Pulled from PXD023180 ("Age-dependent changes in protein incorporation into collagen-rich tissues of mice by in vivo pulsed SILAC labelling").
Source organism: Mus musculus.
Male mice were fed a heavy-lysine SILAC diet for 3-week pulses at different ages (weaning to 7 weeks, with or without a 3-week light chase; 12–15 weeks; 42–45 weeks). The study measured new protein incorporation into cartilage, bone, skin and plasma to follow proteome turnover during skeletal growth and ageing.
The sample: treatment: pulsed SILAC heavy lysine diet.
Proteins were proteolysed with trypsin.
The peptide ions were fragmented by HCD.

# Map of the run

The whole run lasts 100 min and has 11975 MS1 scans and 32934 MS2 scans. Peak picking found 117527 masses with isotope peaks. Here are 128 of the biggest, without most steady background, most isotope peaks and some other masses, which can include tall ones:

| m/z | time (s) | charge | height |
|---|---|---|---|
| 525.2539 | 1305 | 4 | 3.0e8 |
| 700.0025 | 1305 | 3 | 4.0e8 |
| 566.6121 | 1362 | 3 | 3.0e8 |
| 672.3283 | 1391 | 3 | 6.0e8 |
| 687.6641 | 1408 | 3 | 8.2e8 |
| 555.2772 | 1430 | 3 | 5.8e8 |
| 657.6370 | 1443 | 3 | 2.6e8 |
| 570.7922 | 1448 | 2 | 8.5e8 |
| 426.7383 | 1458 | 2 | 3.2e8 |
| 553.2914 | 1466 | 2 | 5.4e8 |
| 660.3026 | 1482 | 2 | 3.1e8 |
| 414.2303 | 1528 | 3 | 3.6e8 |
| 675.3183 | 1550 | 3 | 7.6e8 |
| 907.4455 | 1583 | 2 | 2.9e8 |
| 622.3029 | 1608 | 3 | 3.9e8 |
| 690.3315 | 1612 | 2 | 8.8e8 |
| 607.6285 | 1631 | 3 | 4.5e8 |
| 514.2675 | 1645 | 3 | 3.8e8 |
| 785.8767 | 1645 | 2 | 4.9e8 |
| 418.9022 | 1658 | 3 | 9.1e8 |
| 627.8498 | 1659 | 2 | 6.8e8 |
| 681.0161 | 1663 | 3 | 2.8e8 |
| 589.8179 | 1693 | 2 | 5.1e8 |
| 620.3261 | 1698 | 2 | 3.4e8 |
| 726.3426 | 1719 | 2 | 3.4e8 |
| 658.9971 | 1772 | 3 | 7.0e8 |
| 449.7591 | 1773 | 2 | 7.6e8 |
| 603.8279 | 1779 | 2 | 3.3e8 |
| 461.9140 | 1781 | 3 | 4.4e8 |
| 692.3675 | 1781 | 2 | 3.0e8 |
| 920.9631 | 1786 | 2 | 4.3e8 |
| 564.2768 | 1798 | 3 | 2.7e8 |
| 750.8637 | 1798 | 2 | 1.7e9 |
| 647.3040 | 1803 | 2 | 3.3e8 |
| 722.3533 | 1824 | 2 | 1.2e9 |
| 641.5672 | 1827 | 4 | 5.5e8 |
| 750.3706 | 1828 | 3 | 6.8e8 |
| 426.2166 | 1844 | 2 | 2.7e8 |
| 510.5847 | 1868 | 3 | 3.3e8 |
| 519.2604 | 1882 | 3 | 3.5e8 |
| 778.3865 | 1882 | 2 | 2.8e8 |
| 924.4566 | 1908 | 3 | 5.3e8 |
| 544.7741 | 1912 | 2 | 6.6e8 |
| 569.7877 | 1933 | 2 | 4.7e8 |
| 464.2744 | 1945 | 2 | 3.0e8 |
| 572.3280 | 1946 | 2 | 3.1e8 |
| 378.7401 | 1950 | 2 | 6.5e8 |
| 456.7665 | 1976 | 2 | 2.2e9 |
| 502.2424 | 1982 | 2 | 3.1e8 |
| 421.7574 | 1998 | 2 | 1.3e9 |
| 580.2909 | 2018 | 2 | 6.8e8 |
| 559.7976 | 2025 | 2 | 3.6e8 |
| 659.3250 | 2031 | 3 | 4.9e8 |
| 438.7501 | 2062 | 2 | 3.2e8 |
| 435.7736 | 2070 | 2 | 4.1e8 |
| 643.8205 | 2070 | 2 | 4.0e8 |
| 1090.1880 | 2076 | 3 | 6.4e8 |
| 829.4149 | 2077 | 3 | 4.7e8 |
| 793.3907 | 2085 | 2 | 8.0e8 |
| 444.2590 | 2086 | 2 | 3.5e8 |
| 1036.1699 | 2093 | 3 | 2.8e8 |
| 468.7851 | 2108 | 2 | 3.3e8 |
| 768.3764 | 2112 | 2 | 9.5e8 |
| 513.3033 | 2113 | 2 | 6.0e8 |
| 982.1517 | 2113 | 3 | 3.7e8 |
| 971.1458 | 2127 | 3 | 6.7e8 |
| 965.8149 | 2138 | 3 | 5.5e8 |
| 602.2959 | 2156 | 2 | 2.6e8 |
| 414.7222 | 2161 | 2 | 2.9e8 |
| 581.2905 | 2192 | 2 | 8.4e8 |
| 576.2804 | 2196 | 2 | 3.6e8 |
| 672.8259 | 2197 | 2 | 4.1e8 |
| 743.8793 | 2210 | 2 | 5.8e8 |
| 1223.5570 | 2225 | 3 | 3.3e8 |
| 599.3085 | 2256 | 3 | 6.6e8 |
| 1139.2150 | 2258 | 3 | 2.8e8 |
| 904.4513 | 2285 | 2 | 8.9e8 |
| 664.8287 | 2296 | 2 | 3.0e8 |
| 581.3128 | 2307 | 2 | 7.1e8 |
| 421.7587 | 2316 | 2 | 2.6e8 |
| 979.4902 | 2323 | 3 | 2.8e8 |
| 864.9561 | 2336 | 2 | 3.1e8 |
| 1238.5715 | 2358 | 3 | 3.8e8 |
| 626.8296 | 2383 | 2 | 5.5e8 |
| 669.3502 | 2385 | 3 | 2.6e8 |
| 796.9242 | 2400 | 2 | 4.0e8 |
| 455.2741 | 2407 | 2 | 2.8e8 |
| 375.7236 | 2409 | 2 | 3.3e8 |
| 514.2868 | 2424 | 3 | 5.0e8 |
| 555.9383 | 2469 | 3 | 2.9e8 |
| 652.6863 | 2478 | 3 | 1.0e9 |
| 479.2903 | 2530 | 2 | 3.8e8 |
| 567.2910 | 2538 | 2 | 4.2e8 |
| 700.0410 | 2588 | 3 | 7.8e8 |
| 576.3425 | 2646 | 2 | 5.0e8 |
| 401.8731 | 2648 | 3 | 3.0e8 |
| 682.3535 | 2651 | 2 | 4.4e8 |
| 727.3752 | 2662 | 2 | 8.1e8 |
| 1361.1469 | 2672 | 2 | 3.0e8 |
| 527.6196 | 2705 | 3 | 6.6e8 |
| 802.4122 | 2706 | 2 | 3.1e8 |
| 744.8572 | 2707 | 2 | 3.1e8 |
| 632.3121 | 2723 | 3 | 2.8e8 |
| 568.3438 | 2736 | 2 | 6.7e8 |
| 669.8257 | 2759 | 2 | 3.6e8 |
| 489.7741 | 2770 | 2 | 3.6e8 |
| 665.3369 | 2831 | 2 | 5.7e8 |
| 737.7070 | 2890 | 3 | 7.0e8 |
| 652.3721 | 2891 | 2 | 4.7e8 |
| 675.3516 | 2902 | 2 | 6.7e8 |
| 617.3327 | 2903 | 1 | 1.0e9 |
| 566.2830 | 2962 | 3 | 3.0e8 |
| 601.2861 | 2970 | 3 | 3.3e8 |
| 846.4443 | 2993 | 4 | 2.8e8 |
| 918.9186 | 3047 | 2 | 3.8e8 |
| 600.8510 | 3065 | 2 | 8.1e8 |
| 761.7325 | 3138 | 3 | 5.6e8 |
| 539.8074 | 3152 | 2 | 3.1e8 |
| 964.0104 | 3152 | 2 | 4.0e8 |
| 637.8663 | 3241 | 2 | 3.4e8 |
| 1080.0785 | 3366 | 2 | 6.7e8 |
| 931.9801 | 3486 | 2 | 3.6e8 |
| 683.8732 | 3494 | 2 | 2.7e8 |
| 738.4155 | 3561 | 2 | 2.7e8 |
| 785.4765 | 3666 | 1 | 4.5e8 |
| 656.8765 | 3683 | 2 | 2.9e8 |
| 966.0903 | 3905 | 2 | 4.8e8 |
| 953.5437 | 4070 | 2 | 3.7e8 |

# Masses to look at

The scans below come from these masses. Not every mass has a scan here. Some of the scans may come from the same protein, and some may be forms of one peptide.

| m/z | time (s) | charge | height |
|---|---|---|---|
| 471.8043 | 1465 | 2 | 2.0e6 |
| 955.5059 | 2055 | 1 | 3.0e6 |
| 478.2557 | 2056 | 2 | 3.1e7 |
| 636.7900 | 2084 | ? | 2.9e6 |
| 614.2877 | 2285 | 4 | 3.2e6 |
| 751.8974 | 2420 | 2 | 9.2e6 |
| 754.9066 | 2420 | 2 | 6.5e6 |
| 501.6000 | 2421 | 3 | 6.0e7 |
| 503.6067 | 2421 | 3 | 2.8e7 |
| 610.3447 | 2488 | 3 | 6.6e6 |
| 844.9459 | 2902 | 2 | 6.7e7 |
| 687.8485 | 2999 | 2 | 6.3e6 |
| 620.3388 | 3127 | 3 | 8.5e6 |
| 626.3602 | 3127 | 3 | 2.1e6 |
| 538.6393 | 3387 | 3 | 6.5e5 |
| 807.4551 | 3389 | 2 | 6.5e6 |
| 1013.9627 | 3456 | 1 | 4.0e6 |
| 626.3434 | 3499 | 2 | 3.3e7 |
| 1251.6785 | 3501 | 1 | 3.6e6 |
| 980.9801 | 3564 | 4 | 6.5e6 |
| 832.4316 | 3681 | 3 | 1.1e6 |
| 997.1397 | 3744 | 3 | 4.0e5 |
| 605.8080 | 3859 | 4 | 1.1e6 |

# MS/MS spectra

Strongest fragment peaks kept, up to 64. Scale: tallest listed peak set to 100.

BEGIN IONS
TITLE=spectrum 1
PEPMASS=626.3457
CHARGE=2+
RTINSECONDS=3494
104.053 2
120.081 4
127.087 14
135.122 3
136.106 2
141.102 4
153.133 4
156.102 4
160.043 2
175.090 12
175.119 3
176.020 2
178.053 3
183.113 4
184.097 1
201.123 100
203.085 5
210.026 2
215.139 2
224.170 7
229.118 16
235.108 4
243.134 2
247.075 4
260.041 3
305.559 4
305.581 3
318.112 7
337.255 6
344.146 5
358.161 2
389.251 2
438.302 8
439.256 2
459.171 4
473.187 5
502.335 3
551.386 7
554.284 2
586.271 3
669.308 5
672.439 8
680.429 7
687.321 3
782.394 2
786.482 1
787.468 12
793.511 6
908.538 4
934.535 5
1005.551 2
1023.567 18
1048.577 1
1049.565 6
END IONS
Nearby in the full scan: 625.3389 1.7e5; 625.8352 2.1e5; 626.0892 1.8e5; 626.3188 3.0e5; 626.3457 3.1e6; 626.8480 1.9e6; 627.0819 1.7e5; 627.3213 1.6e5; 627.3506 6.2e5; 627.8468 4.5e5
Proposed sequence: DIDDLELTLAK(+6)
Posterior probability: 0.99
Lower-ranked matches: none close
Source protein: Myosin-1 (Myh1, Q5SX40) (or a close relative)
Ion assignments: y1 +K(+6) 153.133, y2 +A 224.170, y3 +L 337.255, y4 +T 438.302, y5 +L 551.386, y6 +E 680.429, y7 +L 793.511, y8 +D 908.538, y9 +D 1023.567, b2 +DI 229.118, b3 +D 344.146, b4 +D 459.171, y1-H2O 135.122, y1-NH3 136.106, y9-H2O 1005.551, a2 201.123, int(LT) 215.139, int(LE) 243.134, int(DLE) 358.161, int(DDLE) 473.187

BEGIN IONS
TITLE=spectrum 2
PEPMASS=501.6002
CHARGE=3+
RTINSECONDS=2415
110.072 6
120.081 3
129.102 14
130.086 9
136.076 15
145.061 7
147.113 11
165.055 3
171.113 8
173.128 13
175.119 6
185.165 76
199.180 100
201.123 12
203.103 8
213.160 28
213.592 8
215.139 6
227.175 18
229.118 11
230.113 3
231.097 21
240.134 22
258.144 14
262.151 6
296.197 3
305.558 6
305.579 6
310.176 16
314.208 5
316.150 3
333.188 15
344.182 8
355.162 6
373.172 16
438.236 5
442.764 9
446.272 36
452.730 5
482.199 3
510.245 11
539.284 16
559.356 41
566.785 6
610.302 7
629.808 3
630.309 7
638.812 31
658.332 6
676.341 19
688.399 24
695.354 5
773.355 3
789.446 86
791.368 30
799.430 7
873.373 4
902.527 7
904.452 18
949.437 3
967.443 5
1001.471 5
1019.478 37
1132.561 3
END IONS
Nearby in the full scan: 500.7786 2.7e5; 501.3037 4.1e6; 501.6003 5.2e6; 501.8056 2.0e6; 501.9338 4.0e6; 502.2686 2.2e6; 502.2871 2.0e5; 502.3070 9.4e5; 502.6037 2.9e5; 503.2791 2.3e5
Proposed sequence: LLGSIDIDHTQYK
Posterior probability: 0.99
Lower-ranked matches: none close
Source protein: Myosin-1 (Myh1, Q5SX40) (or a close relative)
Ion assignments: y1 +K 147.113, y2 +Y 310.176, y3 +Q 438.236, y4 +T 539.284, y5 +H 676.341, y6 +D 791.368, y7 +I 904.452, y7(2+) 452.730, y8 +D 1019.478, y8(2+) 510.245, y9 +I 1132.561, y9(2+) 566.785, y10(2+) +S 610.302, y11(2+) +G 638.812, y12(2+) +L 695.354, b2 +LL 227.175, y1-H2O 129.102, y1-NH3 130.086, y5-H2O 658.332, y6-H2O 773.355, y8-H2O 1001.471, y11-H2O(2+) 629.808, a2 199.180, int(GS) 145.061, int(LG) 171.113, int(SI-CO) 173.128, int(SI) 201.123, int(ID) 229.118, int(TQ) 230.113, int(LGS-H2O) 240.134, int(LGS) 258.144, int(SID) 316.150, int(GSID) 373.172, int(DHTQ) 482.199, Imm-H 110.072, Imm-Y 136.076

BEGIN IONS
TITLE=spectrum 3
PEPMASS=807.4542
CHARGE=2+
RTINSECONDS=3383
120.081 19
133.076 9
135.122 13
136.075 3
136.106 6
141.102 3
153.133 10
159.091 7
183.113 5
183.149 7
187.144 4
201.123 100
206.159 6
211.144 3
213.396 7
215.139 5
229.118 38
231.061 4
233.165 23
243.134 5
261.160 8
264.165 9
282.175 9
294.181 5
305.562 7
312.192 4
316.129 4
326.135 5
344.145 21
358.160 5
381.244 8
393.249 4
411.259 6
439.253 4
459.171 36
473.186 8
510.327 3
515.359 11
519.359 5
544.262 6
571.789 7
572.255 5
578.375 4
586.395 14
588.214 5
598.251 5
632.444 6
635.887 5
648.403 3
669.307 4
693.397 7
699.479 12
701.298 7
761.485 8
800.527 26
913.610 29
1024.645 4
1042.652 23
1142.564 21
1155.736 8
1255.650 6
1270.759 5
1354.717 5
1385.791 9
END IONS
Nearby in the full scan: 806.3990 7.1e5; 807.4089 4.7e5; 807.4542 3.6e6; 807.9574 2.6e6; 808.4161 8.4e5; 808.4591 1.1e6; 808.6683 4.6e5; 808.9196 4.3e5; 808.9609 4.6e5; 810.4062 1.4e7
Compared with scan 1, the neutral mass is about 362.22 Da heavier. The peaks in common include that scan's b2, b3, b4 and y1. Moved by the same mass: that scan's y2 to 586.395 (y5 here), y3 to 699.479 (y6 here), y4 to 800.527 (y7 here), y5 to 913.610 (y8 here), y6 to 1042.652 (y9 here).
Proposed sequence: DIDDLELTLAK(+6)VEK(+6)
Posterior probability: 0.99
Lower-ranked matches: none close
Source protein: Myosin-1 (Myh1, Q5SX40) (or a close relative)
Ion assignments: y1 +K(+6) 153.133, y2 +E 282.175, y3 +V 381.244, y4 +K(+6) 515.359, y5 +A 586.395, y6 +L 699.479, y7 +T 800.527, y8 +L 913.610, y9 +E 1042.652, y10 +L 1155.736, y10(2+) 578.375, y11 +D 1270.759, y11(2+) 635.887, y12 +D 1385.791, y12(2+) 693.397, b2 +DI 229.118, b3 +D 344.145, b4 +D 459.171, b5 +L 572.255, b6 +E 701.298, y1-H2O 135.122, y1-NH3 136.106, y2-H2O 264.165, y9-H2O 1024.645, b3-H2O 326.135, a2 201.123, a5 544.262, int(LT-CO) 187.144, int(AK(+6)) 206.159, int(LT) 215.139, int(DD) 231.061, int(LE) 243.134, int(DLE) 358.160, int(DDLE) 473.186

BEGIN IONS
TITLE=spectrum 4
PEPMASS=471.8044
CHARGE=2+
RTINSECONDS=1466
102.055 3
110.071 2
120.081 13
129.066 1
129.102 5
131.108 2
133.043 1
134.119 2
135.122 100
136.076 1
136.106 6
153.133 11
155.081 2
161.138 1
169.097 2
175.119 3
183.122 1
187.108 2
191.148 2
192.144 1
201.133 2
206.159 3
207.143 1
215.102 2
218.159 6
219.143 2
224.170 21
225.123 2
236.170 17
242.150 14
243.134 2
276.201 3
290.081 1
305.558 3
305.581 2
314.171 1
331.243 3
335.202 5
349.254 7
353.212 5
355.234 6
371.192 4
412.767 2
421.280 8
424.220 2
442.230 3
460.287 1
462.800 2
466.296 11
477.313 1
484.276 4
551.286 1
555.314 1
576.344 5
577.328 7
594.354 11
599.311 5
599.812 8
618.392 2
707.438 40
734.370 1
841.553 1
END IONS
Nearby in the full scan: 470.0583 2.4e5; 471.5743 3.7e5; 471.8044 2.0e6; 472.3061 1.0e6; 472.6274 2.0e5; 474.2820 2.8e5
Proposed sequence: TK(+6)IQLEAK(+6)
Posterior probability: 0.99
Lower-ranked matches: none close
Source protein: Myosin-1 (Myh1, Q5SX40) (or a close relative)
Ion assignments: y1 +K(+6) 153.133, y2 +A 224.170, y3 +E 353.212, y4 +L 466.296, y5 +Q 594.354, y6 +I 707.438, y7 +K(+6) 841.553, y7(2+) 421.280, b2 +TK(+6) 236.170, b3 +I 349.254, b4 +Q 477.313, y1-H2O 135.122, y1-NH3 136.106, y2-H2O 206.159, y2-NH3 207.143, y3-H2O 335.202, y5-H2O 576.344, y5-NH3 577.328, y7-NH3(2+) 412.767, b2-H2O 218.159, b2-NH3 219.143, b3-H2O 331.243, b4-NH3 460.287, precursor-H2O(2+) 462.800, int(LE-H2O) 225.123, int(IQ) 242.150, int(LE) 243.134, int(LEA) 314.171, int(IQL) 355.234, int(QLE) 371.192, int(QLEA) 442.230, int(IQLE) 484.276, Imm-E 102.055

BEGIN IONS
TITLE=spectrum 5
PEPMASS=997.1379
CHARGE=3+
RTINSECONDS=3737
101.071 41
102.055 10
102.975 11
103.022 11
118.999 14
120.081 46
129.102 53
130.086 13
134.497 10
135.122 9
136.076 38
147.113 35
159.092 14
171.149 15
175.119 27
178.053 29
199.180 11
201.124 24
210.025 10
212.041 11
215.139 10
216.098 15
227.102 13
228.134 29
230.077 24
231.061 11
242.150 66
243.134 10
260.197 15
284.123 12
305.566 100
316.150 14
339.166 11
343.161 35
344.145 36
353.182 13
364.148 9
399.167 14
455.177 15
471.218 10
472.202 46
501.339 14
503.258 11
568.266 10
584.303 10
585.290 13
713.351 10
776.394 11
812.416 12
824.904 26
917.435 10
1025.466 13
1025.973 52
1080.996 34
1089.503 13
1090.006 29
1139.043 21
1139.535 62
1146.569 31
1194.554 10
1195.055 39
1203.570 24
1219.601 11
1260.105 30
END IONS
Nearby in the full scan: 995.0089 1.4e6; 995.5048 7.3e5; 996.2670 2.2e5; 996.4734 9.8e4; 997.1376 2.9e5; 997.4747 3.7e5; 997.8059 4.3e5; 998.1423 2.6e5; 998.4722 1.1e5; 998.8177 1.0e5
Proposed sequence: NDLQ(deam)LQVQSEADSLADAEERC(cam)DQLIK
Posterior probability: 0.35
Lower-ranked matches: N(deam)DLQLQVQSEADSLADAEERC(cam)DQLIK - 0.30; NDLQLQ(deam)VQSEADSLADAEERC(cam)DQLIK - 0.20
Source protein: Myosin-1 (Myh1, Q5SX40)
Ion assignments (first sequence): y1 +K 147.113, y2 +I 260.197, y4 +QL 501.339, y6 +C(cam)D 776.394, y16(2+) 917.435, y18(2+) +SE 1025.466, y19(2+) +Q 1089.503, y20(2+) +V 1139.043, b2 +ND 230.077, b3 +L 343.161, b4 +Q(deam) 472.202, b5 +L 585.290, b6 +Q 713.351, b7 +V 812.416, y1-H2O 129.102, y1-NH3 130.086, y19-NH3(2+) 1080.996, y21-NH3(2+) 1194.554, b4-NH3 455.177, b5-NH3 568.266, int(DSL) 316.150, Imm-Q 101.071, Imm-E 102.055, y19(2+) iso1 1090.006

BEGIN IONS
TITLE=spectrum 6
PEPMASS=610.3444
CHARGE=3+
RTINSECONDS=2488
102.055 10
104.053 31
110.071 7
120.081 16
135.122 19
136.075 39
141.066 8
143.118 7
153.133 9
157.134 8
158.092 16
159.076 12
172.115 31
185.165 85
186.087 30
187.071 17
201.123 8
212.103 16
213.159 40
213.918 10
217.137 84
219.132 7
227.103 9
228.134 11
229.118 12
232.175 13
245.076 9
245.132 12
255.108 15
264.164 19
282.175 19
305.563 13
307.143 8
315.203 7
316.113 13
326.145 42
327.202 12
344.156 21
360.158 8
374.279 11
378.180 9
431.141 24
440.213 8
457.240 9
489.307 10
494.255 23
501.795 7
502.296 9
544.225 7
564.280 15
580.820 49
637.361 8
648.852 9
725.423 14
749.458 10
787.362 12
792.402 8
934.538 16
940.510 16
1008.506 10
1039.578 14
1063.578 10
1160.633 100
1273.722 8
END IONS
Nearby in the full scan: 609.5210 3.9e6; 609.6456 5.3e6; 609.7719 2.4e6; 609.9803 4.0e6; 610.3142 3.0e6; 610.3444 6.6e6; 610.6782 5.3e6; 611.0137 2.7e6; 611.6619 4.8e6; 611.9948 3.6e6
Proposed sequence: VLNASAIPEGQFIDSK(+6)K(+6)
Posterior probability: 0.99
Lower-ranked matches: none close
Source protein: Myosin-1 (Myh1, Q5SX40) (or a close relative)
Ion assignments: y1 +K(+6) 153.133, y3 +SK(+6) 374.279, y4 +D 489.307, y6 +FI 749.458, y8 +GQ 934.538, y9 +E 1063.578, y10 +P 1160.633, y10(2+) 580.820, y11 +I 1273.722, y11(2+) 637.361, b2 +VL 213.159, b3 +N 327.202, y1-H2O 135.122, a2 185.165, int(NASA) 344.156, Imm-E 102.055, Imm-F 120.081

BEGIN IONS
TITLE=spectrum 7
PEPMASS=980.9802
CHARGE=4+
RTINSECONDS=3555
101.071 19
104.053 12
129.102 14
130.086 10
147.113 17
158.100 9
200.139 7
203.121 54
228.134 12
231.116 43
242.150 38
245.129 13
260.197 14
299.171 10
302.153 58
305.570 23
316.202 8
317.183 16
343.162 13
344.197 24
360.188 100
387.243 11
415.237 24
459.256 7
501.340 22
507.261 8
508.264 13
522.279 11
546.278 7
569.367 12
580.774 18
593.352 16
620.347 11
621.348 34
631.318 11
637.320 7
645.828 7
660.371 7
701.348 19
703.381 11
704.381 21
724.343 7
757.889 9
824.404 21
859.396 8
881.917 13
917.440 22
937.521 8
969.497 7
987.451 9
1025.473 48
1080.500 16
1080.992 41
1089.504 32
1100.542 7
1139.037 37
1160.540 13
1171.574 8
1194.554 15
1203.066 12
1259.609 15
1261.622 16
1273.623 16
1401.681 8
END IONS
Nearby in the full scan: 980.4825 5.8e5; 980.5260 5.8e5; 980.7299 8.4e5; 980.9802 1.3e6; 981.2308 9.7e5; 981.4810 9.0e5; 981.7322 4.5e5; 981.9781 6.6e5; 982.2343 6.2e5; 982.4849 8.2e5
Proposed sequence: MVALMQEKNDLQLQVQSEADSLADAEERC(cam)DQLIK isolated at M+2
Posterior probability: 0.99
Lower-ranked matches: none close
Source protein: Myosin-1 (Myh1, Q5SX40)
Ion assignments: y1 +K 147.113, y2 +I 260.197, y4 +QL 501.340, y10 1261.622, y10(2+) 631.318, y12(2+) +AD 724.343, y14(2+) +SL 824.404, y15(2+) +D 881.917, y16(2+) +A 917.440, y18(2+) +SE 1025.473, y19(2+) +Q 1089.504, y20(2+) +V 1139.037, y21(2+) +Q 1203.066, y22(2+) +L 1259.609, b2 +MV 231.116, b3 +A 302.153, b4 +L 415.237, b5 +M 546.278, b10 1160.540, b10(2+) 580.774, b11 +L 1273.623, b11(2+) 637.320, b12 +Q 1401.681, b12(2+) 701.348, b13(2+) +L 757.889, y1-H2O 129.102, y1-NH3 130.086, y19-H2O(2+) 1080.500, y19-NH3(2+) 1080.992, y21-NH3(2+) 1194.554, a2 203.121, a4 387.243, int(QV-CO) 200.139, int(QV) 228.134, int(LQ) 242.150, int(NDL) 343.162, Imm-Q 101.071, Imm-M 104.053

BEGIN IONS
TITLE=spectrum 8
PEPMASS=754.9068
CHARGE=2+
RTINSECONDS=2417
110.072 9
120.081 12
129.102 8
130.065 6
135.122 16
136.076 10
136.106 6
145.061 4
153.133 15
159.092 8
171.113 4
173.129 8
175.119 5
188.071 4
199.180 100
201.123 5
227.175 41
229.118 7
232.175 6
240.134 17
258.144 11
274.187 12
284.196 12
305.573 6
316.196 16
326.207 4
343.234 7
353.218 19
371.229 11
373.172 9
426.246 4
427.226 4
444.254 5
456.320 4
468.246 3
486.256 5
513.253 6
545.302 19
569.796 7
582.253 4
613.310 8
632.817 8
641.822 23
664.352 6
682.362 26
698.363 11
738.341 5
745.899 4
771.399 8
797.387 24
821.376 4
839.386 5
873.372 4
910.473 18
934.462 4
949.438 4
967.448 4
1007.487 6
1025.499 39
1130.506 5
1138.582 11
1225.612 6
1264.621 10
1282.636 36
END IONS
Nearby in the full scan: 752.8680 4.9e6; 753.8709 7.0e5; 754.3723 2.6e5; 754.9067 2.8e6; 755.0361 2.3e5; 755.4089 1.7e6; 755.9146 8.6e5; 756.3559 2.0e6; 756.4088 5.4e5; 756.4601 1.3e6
Compared with scan 2, the neutral mass is about 6.02 Da heavier. Recurring here: that scan's b2. Shifted by that mass: scan 2's y1 to 153.133, y2 to 316.196, y3 to 444.254, y4 to 545.302, y5 to 682.362.
Proposed sequence: LLGSIDIDHTQYK(+6)
Posterior probability: 0.99
Lower-ranked matches: none close
Source protein: Myosin-1 (Myh1, Q5SX40) (or a close relative)
Ion assignments: y1 +K(+6) 153.133, y2 +Y 316.196, y3 +Q 444.254, y4 +T 545.302, y5 +H 682.362, y6 +D 797.387, y7 +I 910.473, y8 +D 1025.499, y8(2+) 513.253, y9 +I 1138.582, y9(2+) 569.796, y10 +S 1225.612, y10(2+) 613.310, y11 +G 1282.636, y11(2+) 641.822, y12(2+) +L 698.363, b2 +LL 227.175, b3 +G 284.196, b4 +S 371.229, y1-H2O 135.122, y1-NH3 136.106, y3-H2O 426.246, y3-NH3 427.226, y5-H2O 664.352, y8-H2O 1007.487, y11-H2O 1264.621, y11-H2O(2+) 632.817, b4-H2O 353.218, a2 199.180, a4 343.234, precursor-H2O(2+) 745.899, int(GS) 145.061, int(LG) 171.113, int(SI-CO) 173.129, int(SI) 201.123, int(ID) 229.118, int(LGS-H2O) 240.134, int(LGS) 258.144, int(GSID) 373.172, Imm-H 110.072, Imm-Y 136.076

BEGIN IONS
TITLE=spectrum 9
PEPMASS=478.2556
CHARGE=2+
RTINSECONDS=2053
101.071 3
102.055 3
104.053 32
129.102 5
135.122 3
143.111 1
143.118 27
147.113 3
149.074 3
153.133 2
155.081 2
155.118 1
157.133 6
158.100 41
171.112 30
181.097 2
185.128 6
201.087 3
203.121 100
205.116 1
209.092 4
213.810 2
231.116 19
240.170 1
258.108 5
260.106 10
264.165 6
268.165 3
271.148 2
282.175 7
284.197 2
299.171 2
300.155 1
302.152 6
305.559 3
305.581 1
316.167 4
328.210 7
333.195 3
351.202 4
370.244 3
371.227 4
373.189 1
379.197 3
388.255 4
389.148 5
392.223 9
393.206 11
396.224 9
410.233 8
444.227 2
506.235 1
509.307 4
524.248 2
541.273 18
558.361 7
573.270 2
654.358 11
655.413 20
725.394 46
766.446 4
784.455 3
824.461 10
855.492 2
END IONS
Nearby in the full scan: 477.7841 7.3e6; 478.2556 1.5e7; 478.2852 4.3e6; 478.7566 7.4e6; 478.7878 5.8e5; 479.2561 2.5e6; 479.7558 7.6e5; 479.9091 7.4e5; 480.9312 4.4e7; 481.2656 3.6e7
Proposed sequence: MVALMQEK(+6)
Posterior probability: 0.99
Lower-ranked matches: none close
Source protein: Myosin-1 (Myh1, Q5SX40) (or a close relative)
Ion assignments: y1 +K(+6) 153.133, y2 +E 282.175, y3 +Q 410.233, y4 +M 541.273, y5 +L 654.358, y6 +A 725.394, y7 +V 824.461, b2 +MV 231.116, b3 +A 302.152, y1-H2O 135.122, y2-H2O 264.165, y3-H2O 392.223, y3-NH3 393.206, y4-NH3 524.248, a2 203.121, int(VA-CO) 143.118, int(AL-CO) 157.133, int(VA) 171.112, int(AL) 185.128, int(QE) 258.108, int(MQ) 260.106, int(VAL) 284.197, int(ALM) 316.167, int(LMQ) 373.189, int(MQE) 389.148, int(ALMQ) 444.227, Imm-Q 101.071, Imm-E 102.055, Imm-M 104.053

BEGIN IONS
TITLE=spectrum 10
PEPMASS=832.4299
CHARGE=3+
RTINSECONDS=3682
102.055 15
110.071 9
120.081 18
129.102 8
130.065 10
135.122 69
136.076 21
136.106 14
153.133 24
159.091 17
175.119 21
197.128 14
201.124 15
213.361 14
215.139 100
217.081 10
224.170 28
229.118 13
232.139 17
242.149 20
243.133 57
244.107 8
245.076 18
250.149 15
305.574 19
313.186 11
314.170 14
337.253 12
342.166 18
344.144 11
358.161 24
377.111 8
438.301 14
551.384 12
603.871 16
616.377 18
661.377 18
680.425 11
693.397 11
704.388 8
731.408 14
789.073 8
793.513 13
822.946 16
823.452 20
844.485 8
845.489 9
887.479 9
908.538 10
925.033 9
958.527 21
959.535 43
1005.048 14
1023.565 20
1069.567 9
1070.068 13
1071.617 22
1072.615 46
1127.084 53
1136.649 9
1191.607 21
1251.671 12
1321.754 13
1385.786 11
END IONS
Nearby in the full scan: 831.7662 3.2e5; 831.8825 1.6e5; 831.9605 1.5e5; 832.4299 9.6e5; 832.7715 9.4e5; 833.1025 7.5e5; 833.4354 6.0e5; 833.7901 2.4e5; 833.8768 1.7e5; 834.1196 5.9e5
Compared with scan 1, the neutral mass is about 1243.59 Da heavier. Recurring here: that scan's y2, y3, y4, y5, y6, y7, y8 and y9.
Proposed sequence: LEDEC(cam)SELK(+6)K(+6)DIDDLELTLAK(+6)
Posterior probability: 0.90
Lower-ranked matches: none close
Source protein: Myosin-1 (Myh1, Q5SX40) (or a close relative)
Ion assignments: y1 +K(+6) 153.133, y2 +A 224.170, y3 +L 337.253, y4 +T 438.301, y5 +L 551.384, y6 +E 680.425, y7 +L 793.513, y8 +D 908.538, y9 +D 1023.565, y10 +I 1136.649, y11 +D 1251.671, y12 +K(+6) 1385.786, y12(2+) 693.397, y16(2+) 925.033, y17(2+) +C(cam) 1005.048, y18(2+) +E 1069.567, y19(2+) +D 1127.084, y20(2+) +E 1191.607, b2 +LE 243.133, b3 +D 358.161, y1-H2O 135.122, y1-NH3 136.106, a2 215.139, int(DI-CO) 201.124, int(SE) 217.081, int(DI) 229.118, int(ED) 245.076, int(K(+6)D) 250.149, int(DID) 344.144, int(EC(cam)S) 377.111, Imm-E 102.055, y18(2+) iso1 1070.068

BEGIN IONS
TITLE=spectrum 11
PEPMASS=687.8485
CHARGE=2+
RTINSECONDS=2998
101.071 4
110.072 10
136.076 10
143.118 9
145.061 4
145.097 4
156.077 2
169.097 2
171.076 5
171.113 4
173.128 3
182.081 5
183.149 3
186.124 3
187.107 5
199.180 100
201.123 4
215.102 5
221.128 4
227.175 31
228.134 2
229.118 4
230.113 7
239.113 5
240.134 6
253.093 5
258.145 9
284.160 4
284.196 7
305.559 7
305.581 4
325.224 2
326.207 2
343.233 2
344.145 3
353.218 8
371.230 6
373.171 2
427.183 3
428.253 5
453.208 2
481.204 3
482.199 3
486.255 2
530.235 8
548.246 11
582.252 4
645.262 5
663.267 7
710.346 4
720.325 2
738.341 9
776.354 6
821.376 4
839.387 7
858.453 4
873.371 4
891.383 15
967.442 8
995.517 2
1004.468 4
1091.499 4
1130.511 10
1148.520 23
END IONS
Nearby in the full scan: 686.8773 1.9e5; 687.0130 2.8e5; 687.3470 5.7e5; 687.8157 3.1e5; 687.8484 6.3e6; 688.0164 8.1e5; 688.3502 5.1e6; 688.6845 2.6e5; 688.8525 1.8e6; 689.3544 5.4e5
Proposed sequence: LLGSIDIDHTQY
Posterior probability: 0.50
Lower-ranked matches: LLGSLDIDHTQY - 0.50
Source protein: Myosin-1 (Myh1, Q5SX40) (or a close relative)
Ion assignments (first sequence): y1 +Y 182.081, y4 +HTQ 548.246, y5 +D 663.267, y6 +I 776.354, y7 +D 891.383, y8 +I 1004.468, y9 +S 1091.499, y10 +G 1148.520, b2 +LL 227.175, b3 +G 284.196, b4 +S 371.230, y4-H2O 530.235, y5-H2O 645.262, y7-H2O 873.371, y10-H2O 1130.511, b4-H2O 353.218, a2 199.180, a4 343.233, int(LG-CO) 143.118, int(GS) 145.061, int(LG) 171.113, int(SI-CO) 173.128, int(SI) 201.123, int(ID) 229.118, int(TQ) 230.113, int(HT) 239.113, int(LGS-H2O) 240.134, int(DH) 253.093, int(LGS) 258.145, int(DID) 344.145, int(GSID) 373.171, int(DIDH) 481.204, int(DHTQ) 482.199, Imm-Q 101.071, Imm-H 110.072, Imm-Y 136.076

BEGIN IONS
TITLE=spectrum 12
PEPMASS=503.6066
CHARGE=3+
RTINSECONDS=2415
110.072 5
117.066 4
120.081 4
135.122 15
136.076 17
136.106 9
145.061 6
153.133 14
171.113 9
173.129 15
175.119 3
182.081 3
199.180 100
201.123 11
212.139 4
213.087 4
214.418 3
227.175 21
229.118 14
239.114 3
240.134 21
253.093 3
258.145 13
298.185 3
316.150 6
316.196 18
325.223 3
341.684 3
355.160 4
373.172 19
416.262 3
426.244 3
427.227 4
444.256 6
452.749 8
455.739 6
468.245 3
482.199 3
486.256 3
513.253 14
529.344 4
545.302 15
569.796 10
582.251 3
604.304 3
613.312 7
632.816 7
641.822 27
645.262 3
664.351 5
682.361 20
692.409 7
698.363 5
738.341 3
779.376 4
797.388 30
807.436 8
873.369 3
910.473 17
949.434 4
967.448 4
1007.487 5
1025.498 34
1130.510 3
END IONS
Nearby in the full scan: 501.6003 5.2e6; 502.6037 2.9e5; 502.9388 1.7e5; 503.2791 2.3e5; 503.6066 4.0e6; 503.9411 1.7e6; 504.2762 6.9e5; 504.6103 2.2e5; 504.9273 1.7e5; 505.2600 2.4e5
Same neutral mass as scan 8, in a different charge state and at about the same time. Shared peaks include that scan's y6, y7, y8, y8(2+), y9(2+), y10(2+), y11(2+) and y12(2+).
Proposed sequence: LLGSIDIDHTQYK(+6)
Posterior probability: 0.99
Lower-ranked matches: none close
Source protein: Myosin-1 (Myh1, Q5SX40) (or a close relative)
Ion assignments: y1 +K(+6) 153.133, y2 +Y 316.196, y3 +Q 444.256, y4 +T 545.302, y5 +H 682.361, y5(2+) 341.684, y6 +D 797.388, y7 +I 910.473, y7(2+) 455.739, y8 +D 1025.498, y8(2+) 513.253, y9(2+) +I 569.796, y10(2+) +S 613.312, y11(2+) +G 641.822, y12(2+) +L 698.363, b2 +LL 227.175, y1-H2O 135.122, y1-NH3 136.106, y2-H2O 298.185, y3-H2O 426.244, y3-NH3 427.227, y5-H2O 664.351, y6-H2O 779.376, y8-H2O 1007.487, y10-H2O(2+) 604.304, y11-H2O(2+) 632.816, a2 199.180, int(GS-CO) 117.066, int(GS) 145.061, int(LG) 171.113, int(SI-CO) 173.129, int(SI) 201.123, int(ID) 229.118, int(HT) 239.114, int(LGS-H2O) 240.134, int(DH) 253.093, int(LGS) 258.145, int(SID) 316.150, int(GSID) 373.172, int(DHTQ) 482.199, Imm-H 110.072, Imm-Y 136.076

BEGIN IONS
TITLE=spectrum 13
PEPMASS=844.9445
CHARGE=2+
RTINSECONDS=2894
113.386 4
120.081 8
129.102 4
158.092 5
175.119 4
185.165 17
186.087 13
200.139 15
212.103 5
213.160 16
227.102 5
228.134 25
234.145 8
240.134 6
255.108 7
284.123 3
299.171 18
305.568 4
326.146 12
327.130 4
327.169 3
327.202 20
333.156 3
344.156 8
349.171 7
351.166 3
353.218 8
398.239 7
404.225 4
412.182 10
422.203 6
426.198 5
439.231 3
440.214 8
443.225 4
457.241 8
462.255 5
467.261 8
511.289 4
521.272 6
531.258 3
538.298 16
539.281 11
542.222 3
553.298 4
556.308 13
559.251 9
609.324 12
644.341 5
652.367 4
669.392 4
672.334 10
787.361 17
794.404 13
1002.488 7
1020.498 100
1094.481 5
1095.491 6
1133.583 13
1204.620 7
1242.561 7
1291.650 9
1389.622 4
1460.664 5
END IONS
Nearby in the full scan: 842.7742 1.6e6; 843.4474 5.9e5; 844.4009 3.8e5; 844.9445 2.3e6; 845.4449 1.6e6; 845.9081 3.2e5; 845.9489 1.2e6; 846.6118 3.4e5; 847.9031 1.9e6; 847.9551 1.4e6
Relative to scan 6, this peptide measures about 140.14 Da lighter. Recurring here: that scan's b2 and b3. Shifted by that mass: scan 6's y3 to 234.145 (y2 here), y4 to 349.171 (y3 here), y6 to 609.324 (y5 here), y8 to 794.404 (y7 here), y10 to 1020.498 (y9 here).
Proposed sequence: VLNASAIPEGQFIDSK
Posterior probability: 0.99
Lower-ranked matches: none close
Source protein: Myosin-1 (Myh1, Q5SX40) (or a close relative)
Ion assignments: y2 +SK 234.145, y3 +D 349.171, y4 +I 462.255, y5 +F 609.324, y7 +GQ 794.404, y9 +PE 1020.498, y10 +I 1133.583, y11 +A 1204.620, y12 +S 1291.650, b2 +VL 213.160, b3 +N 327.202, b4 +A 398.239, b6 +SA 556.308, b7 +I 669.392, y1-H2O 129.102, y9-H2O 1002.488, b5-H2O 467.261, b6-H2O 538.298, b6-NH3 539.281, b7-NH3 652.367, a2 185.165, int(NA-CO) 158.092, int(NA) 186.087, int(LN-CO) 200.139, int(PE) 227.102, int(LN) 228.134, int(PEG) 284.123, int(LNA) 299.171, int(GQF) 333.156, int(NASA) 344.156, int(PEGQ) 412.182, int(PEGQF) 559.251, int(PEGQFI) 672.334, Imm-F 120.081

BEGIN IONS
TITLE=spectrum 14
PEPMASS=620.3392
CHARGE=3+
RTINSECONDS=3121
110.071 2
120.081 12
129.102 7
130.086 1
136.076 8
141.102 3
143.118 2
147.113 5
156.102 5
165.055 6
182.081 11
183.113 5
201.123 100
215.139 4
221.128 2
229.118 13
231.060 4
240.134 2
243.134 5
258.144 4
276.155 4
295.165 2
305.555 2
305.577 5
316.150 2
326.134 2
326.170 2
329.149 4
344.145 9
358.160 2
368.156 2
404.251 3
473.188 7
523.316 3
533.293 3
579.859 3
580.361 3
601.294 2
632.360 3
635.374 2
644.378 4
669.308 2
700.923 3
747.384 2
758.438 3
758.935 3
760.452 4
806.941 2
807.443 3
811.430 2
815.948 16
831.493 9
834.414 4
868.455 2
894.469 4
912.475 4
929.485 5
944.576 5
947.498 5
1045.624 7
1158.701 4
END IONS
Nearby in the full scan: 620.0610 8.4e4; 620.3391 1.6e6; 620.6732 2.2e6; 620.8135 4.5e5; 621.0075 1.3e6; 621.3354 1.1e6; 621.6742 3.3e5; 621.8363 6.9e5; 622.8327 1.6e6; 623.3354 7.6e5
Compared with scan 3, the neutral mass is about 245.10 Da heavier. Shared peaks include scan 3's b2 and b3. Shifted by that mass: scan 3's y4 to 760.452 (y6 here), y5 to 831.493 (y7 here), y6 to 944.576 (y8 here), y7 to 1045.624 (y9 here), y8 to 1158.701 (y10 here).
Proposed sequence: DIDDLELTLAKVEKEK
Posterior probability: 0.99
Lower-ranked matches: none close
Source protein: Myosin-1 (Myh1, Q5SX40) (or a close relative)
Ion assignments: y1 +K 147.113, y2 +E 276.155, y3 +K 404.251, y4 +E 533.293, y5 +V 632.360, y6 +K 760.452, y7 +A 831.493, y8 +L 944.576, y9 +T 1045.624, y9(2+) 523.316, y10 +L 1158.701, y10(2+) 579.859, y11(2+) +E 644.378, y12(2+) +L 700.923, y13(2+) +D 758.438, y14(2+) +D 815.948, b2 +DI 229.118, b3 +D 344.145, y1-H2O 129.102, y1-NH3 130.086, y2-H2O 258.144, y11-H2O(2+) 635.374, y14-H2O(2+) 806.941, y14-NH3(2+) 807.443, b3-H2O 326.134, a2 201.123, a3 316.150, int(LT) 215.139, int(DD) 231.060, int(LE) 243.134, int(DLE) 358.160, int(DDLE) 473.188, y10(2+) iso1 580.361, y13(2+) iso1 758.935

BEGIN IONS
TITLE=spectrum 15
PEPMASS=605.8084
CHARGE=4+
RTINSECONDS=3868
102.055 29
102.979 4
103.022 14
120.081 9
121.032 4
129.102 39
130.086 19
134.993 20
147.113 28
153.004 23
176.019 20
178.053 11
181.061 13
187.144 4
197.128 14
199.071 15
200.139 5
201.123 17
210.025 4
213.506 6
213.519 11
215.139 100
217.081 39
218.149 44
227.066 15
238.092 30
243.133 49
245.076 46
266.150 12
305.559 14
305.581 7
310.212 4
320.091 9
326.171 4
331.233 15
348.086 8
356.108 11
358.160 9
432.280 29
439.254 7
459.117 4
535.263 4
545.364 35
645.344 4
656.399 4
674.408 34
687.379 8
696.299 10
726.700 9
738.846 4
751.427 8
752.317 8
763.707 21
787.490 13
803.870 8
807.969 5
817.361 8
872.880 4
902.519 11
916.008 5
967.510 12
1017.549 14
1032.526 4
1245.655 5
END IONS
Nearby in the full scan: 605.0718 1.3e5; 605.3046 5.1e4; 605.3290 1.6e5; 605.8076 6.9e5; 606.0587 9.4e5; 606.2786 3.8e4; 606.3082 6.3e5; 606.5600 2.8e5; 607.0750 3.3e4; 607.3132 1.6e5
Against scan 10, this peptide measures about 75.06 Da lighter. Shared peaks include that scan's b2 and b3. Shifted by that mass, divided by the ion's charge: scan 10's y17(2+) to 967.510.
Proposed sequence: LEDECSELKKDIDDLELTLAK
Posterior probability: 0.99
Lower-ranked matches: none close
Source protein: Myosin-1 (Myh1, Q5SX40) (or a close relative)
Ion assignments: y1 +K 147.113, y2 +A 218.149, y3 +L 331.233, y4 +T 432.280, y5 +L 545.364, y6 +E 674.408, y7 +L 787.490, y8 +D 902.519, y9 +D 1017.549, y11 +DI 1245.655, y12(2+) +K 687.379, y13(2+) +K 751.427, y14(2+) +L 807.969, y16(2+) +SE 916.008, y17(2+) +C 967.510, y17(3+) 645.344, y19(3+) +DE 726.700, b2 +LE 243.133, b3 +D 358.160, b14(2+) 817.361, y1-H2O 129.102, y1-NH3 130.086, y2-H2O 200.139, y2-NH3 201.123, y6-H2O 656.399, a2 215.139, int(SE-H2O) 199.071, int(SE) 217.081, int(ED-H2O) 227.066, int(ED) 245.076, int(ECS) 320.091, int(DEC) 348.086, Imm-E 102.055

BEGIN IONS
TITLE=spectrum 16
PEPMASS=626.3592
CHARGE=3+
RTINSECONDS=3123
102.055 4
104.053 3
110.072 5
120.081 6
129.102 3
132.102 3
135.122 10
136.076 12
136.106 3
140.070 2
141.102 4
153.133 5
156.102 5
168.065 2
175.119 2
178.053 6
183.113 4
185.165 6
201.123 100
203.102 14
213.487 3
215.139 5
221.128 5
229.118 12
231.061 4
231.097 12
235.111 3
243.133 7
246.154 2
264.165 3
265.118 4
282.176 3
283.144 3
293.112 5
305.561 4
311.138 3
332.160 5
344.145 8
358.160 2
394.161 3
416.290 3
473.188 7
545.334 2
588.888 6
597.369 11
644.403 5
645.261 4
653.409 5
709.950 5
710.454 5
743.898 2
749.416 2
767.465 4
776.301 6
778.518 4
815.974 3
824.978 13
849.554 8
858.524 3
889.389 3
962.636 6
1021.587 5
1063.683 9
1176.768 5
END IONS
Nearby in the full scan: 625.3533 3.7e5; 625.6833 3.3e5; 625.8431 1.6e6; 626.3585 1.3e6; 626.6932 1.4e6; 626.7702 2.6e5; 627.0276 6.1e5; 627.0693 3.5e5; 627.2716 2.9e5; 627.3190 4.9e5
Relative to scan 14, the neutral mass is about 18.06 Da heavier. The peaks in common include scan 14's b2 and b3. Moved by the same mass: that scan's y6 to 778.518, y7 to 849.554, y8 to 962.636, y9 to 1063.683, y10 to 1176.768.
Proposed sequence: DIDDLELTLAK(+6)VEK(+6)EK(+6)
Posterior probability: 0.99
Lower-ranked matches: none close
Source protein: Myosin-1 (Myh1, Q5SX40) (or a close relative)
Ion assignments: y1 +K(+6) 153.133, y2 +E 282.176, y3 +K(+6) 416.290, y4 +E 545.334, y5 +V 644.403, y6 +K(+6) 778.518, y7 +A 849.554, y8 +L 962.636, y9 +T 1063.683, y10 +L 1176.768, y10(2+) 588.888, y11(2+) +E 653.409, y12(2+) +L 709.950, y13(2+) +D 767.465, y14(2+) +D 824.978, b2 +DI 229.118, b3 +D 344.145, y1-H2O 135.122, y1-NH3 136.106, y2-H2O 264.165, y14-H2O(2+) 815.974, a2 201.123, int(LT) 215.139, int(DD) 231.061, int(LE) 243.133, int(DLE) 358.160, int(DDLE) 473.188, Imm-E 102.055, y12(2+) iso1 710.454

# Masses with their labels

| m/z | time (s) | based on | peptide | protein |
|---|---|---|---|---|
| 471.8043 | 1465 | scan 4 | TK(+6)IQLEAK(+6) | Myh1 (or a close relative) |
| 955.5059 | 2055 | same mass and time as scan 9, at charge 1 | MVALMQEK(+6) | Myh1 (or a close relative) |
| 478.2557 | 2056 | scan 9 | MVALMQEK(+6) | Myh1 (or a close relative) |
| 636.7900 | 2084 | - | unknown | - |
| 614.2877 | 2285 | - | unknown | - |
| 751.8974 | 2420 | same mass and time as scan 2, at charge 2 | LLGSIDIDHTQYK | Myh1 (or a close relative) |
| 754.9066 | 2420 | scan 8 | LLGSIDIDHTQYK(+6) | Myh1 (or a close relative) |
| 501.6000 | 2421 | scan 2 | LLGSIDIDHTQYK | Myh1 (or a close relative) |
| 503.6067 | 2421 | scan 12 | LLGSIDIDHTQYK(+6) | Myh1 (or a close relative) |
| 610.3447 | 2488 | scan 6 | VLNASAIPEGQFIDSK(+6)K(+6) | Myh1 (or a close relative) |
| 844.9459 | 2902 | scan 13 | VLNASAIPEGQFIDSK | Myh1 (or a close relative) |
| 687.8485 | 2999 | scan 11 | LLGSIDIDHTQY (I or L uncertain) | Myh1 (or a close relative) |
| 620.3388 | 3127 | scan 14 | DIDDLELTLAKVEKEK | Myh1 (or a close relative) |
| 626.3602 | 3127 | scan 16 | DIDDLELTLAK(+6)VEK(+6)EK(+6) | Myh1 (or a close relative) |
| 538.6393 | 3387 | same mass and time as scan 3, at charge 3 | DIDDLELTLAK(+6)VEK(+6) | Myh1 (or a close relative) |
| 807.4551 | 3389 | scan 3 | DIDDLELTLAK(+6)VEK(+6) | Myh1 (or a close relative) |
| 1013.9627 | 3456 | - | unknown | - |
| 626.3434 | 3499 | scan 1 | DIDDLELTLAK(+6) | Myh1 (or a close relative) |
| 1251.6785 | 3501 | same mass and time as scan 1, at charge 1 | DIDDLELTLAK(+6) | Myh1 (or a close relative) |
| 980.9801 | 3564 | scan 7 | MVALMQEKNDLQLQVQSEADSLADAEERC(cam)DQLIK isolated at M+2 | Myh1 |
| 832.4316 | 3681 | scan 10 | LEDEC(cam)SELK(+6)K(+6)DIDDLELTLAK(+6) | Myh1 (or a close relative) |
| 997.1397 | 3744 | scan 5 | NDLQ(deam)LQVQSEADSLADAEERC(cam)DQLIK (site uncertain) | Myh1 |
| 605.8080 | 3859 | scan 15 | LEDECSELKKDIDDLELTLAK | Myh1 (or a close relative) |

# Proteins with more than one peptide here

- Scans 1, 2, 3, 4, 5, 6, 7, 8, 9, 10, 11, 12, 13, 14, 15 and 16: 12 peptides of Myosin-1 (Myh1, Q5SX40). These scans cover residues 731-747, 752-764, 884-925 and 950-975 of its 1942 residues. 10 of the peptides could also come from a close relative.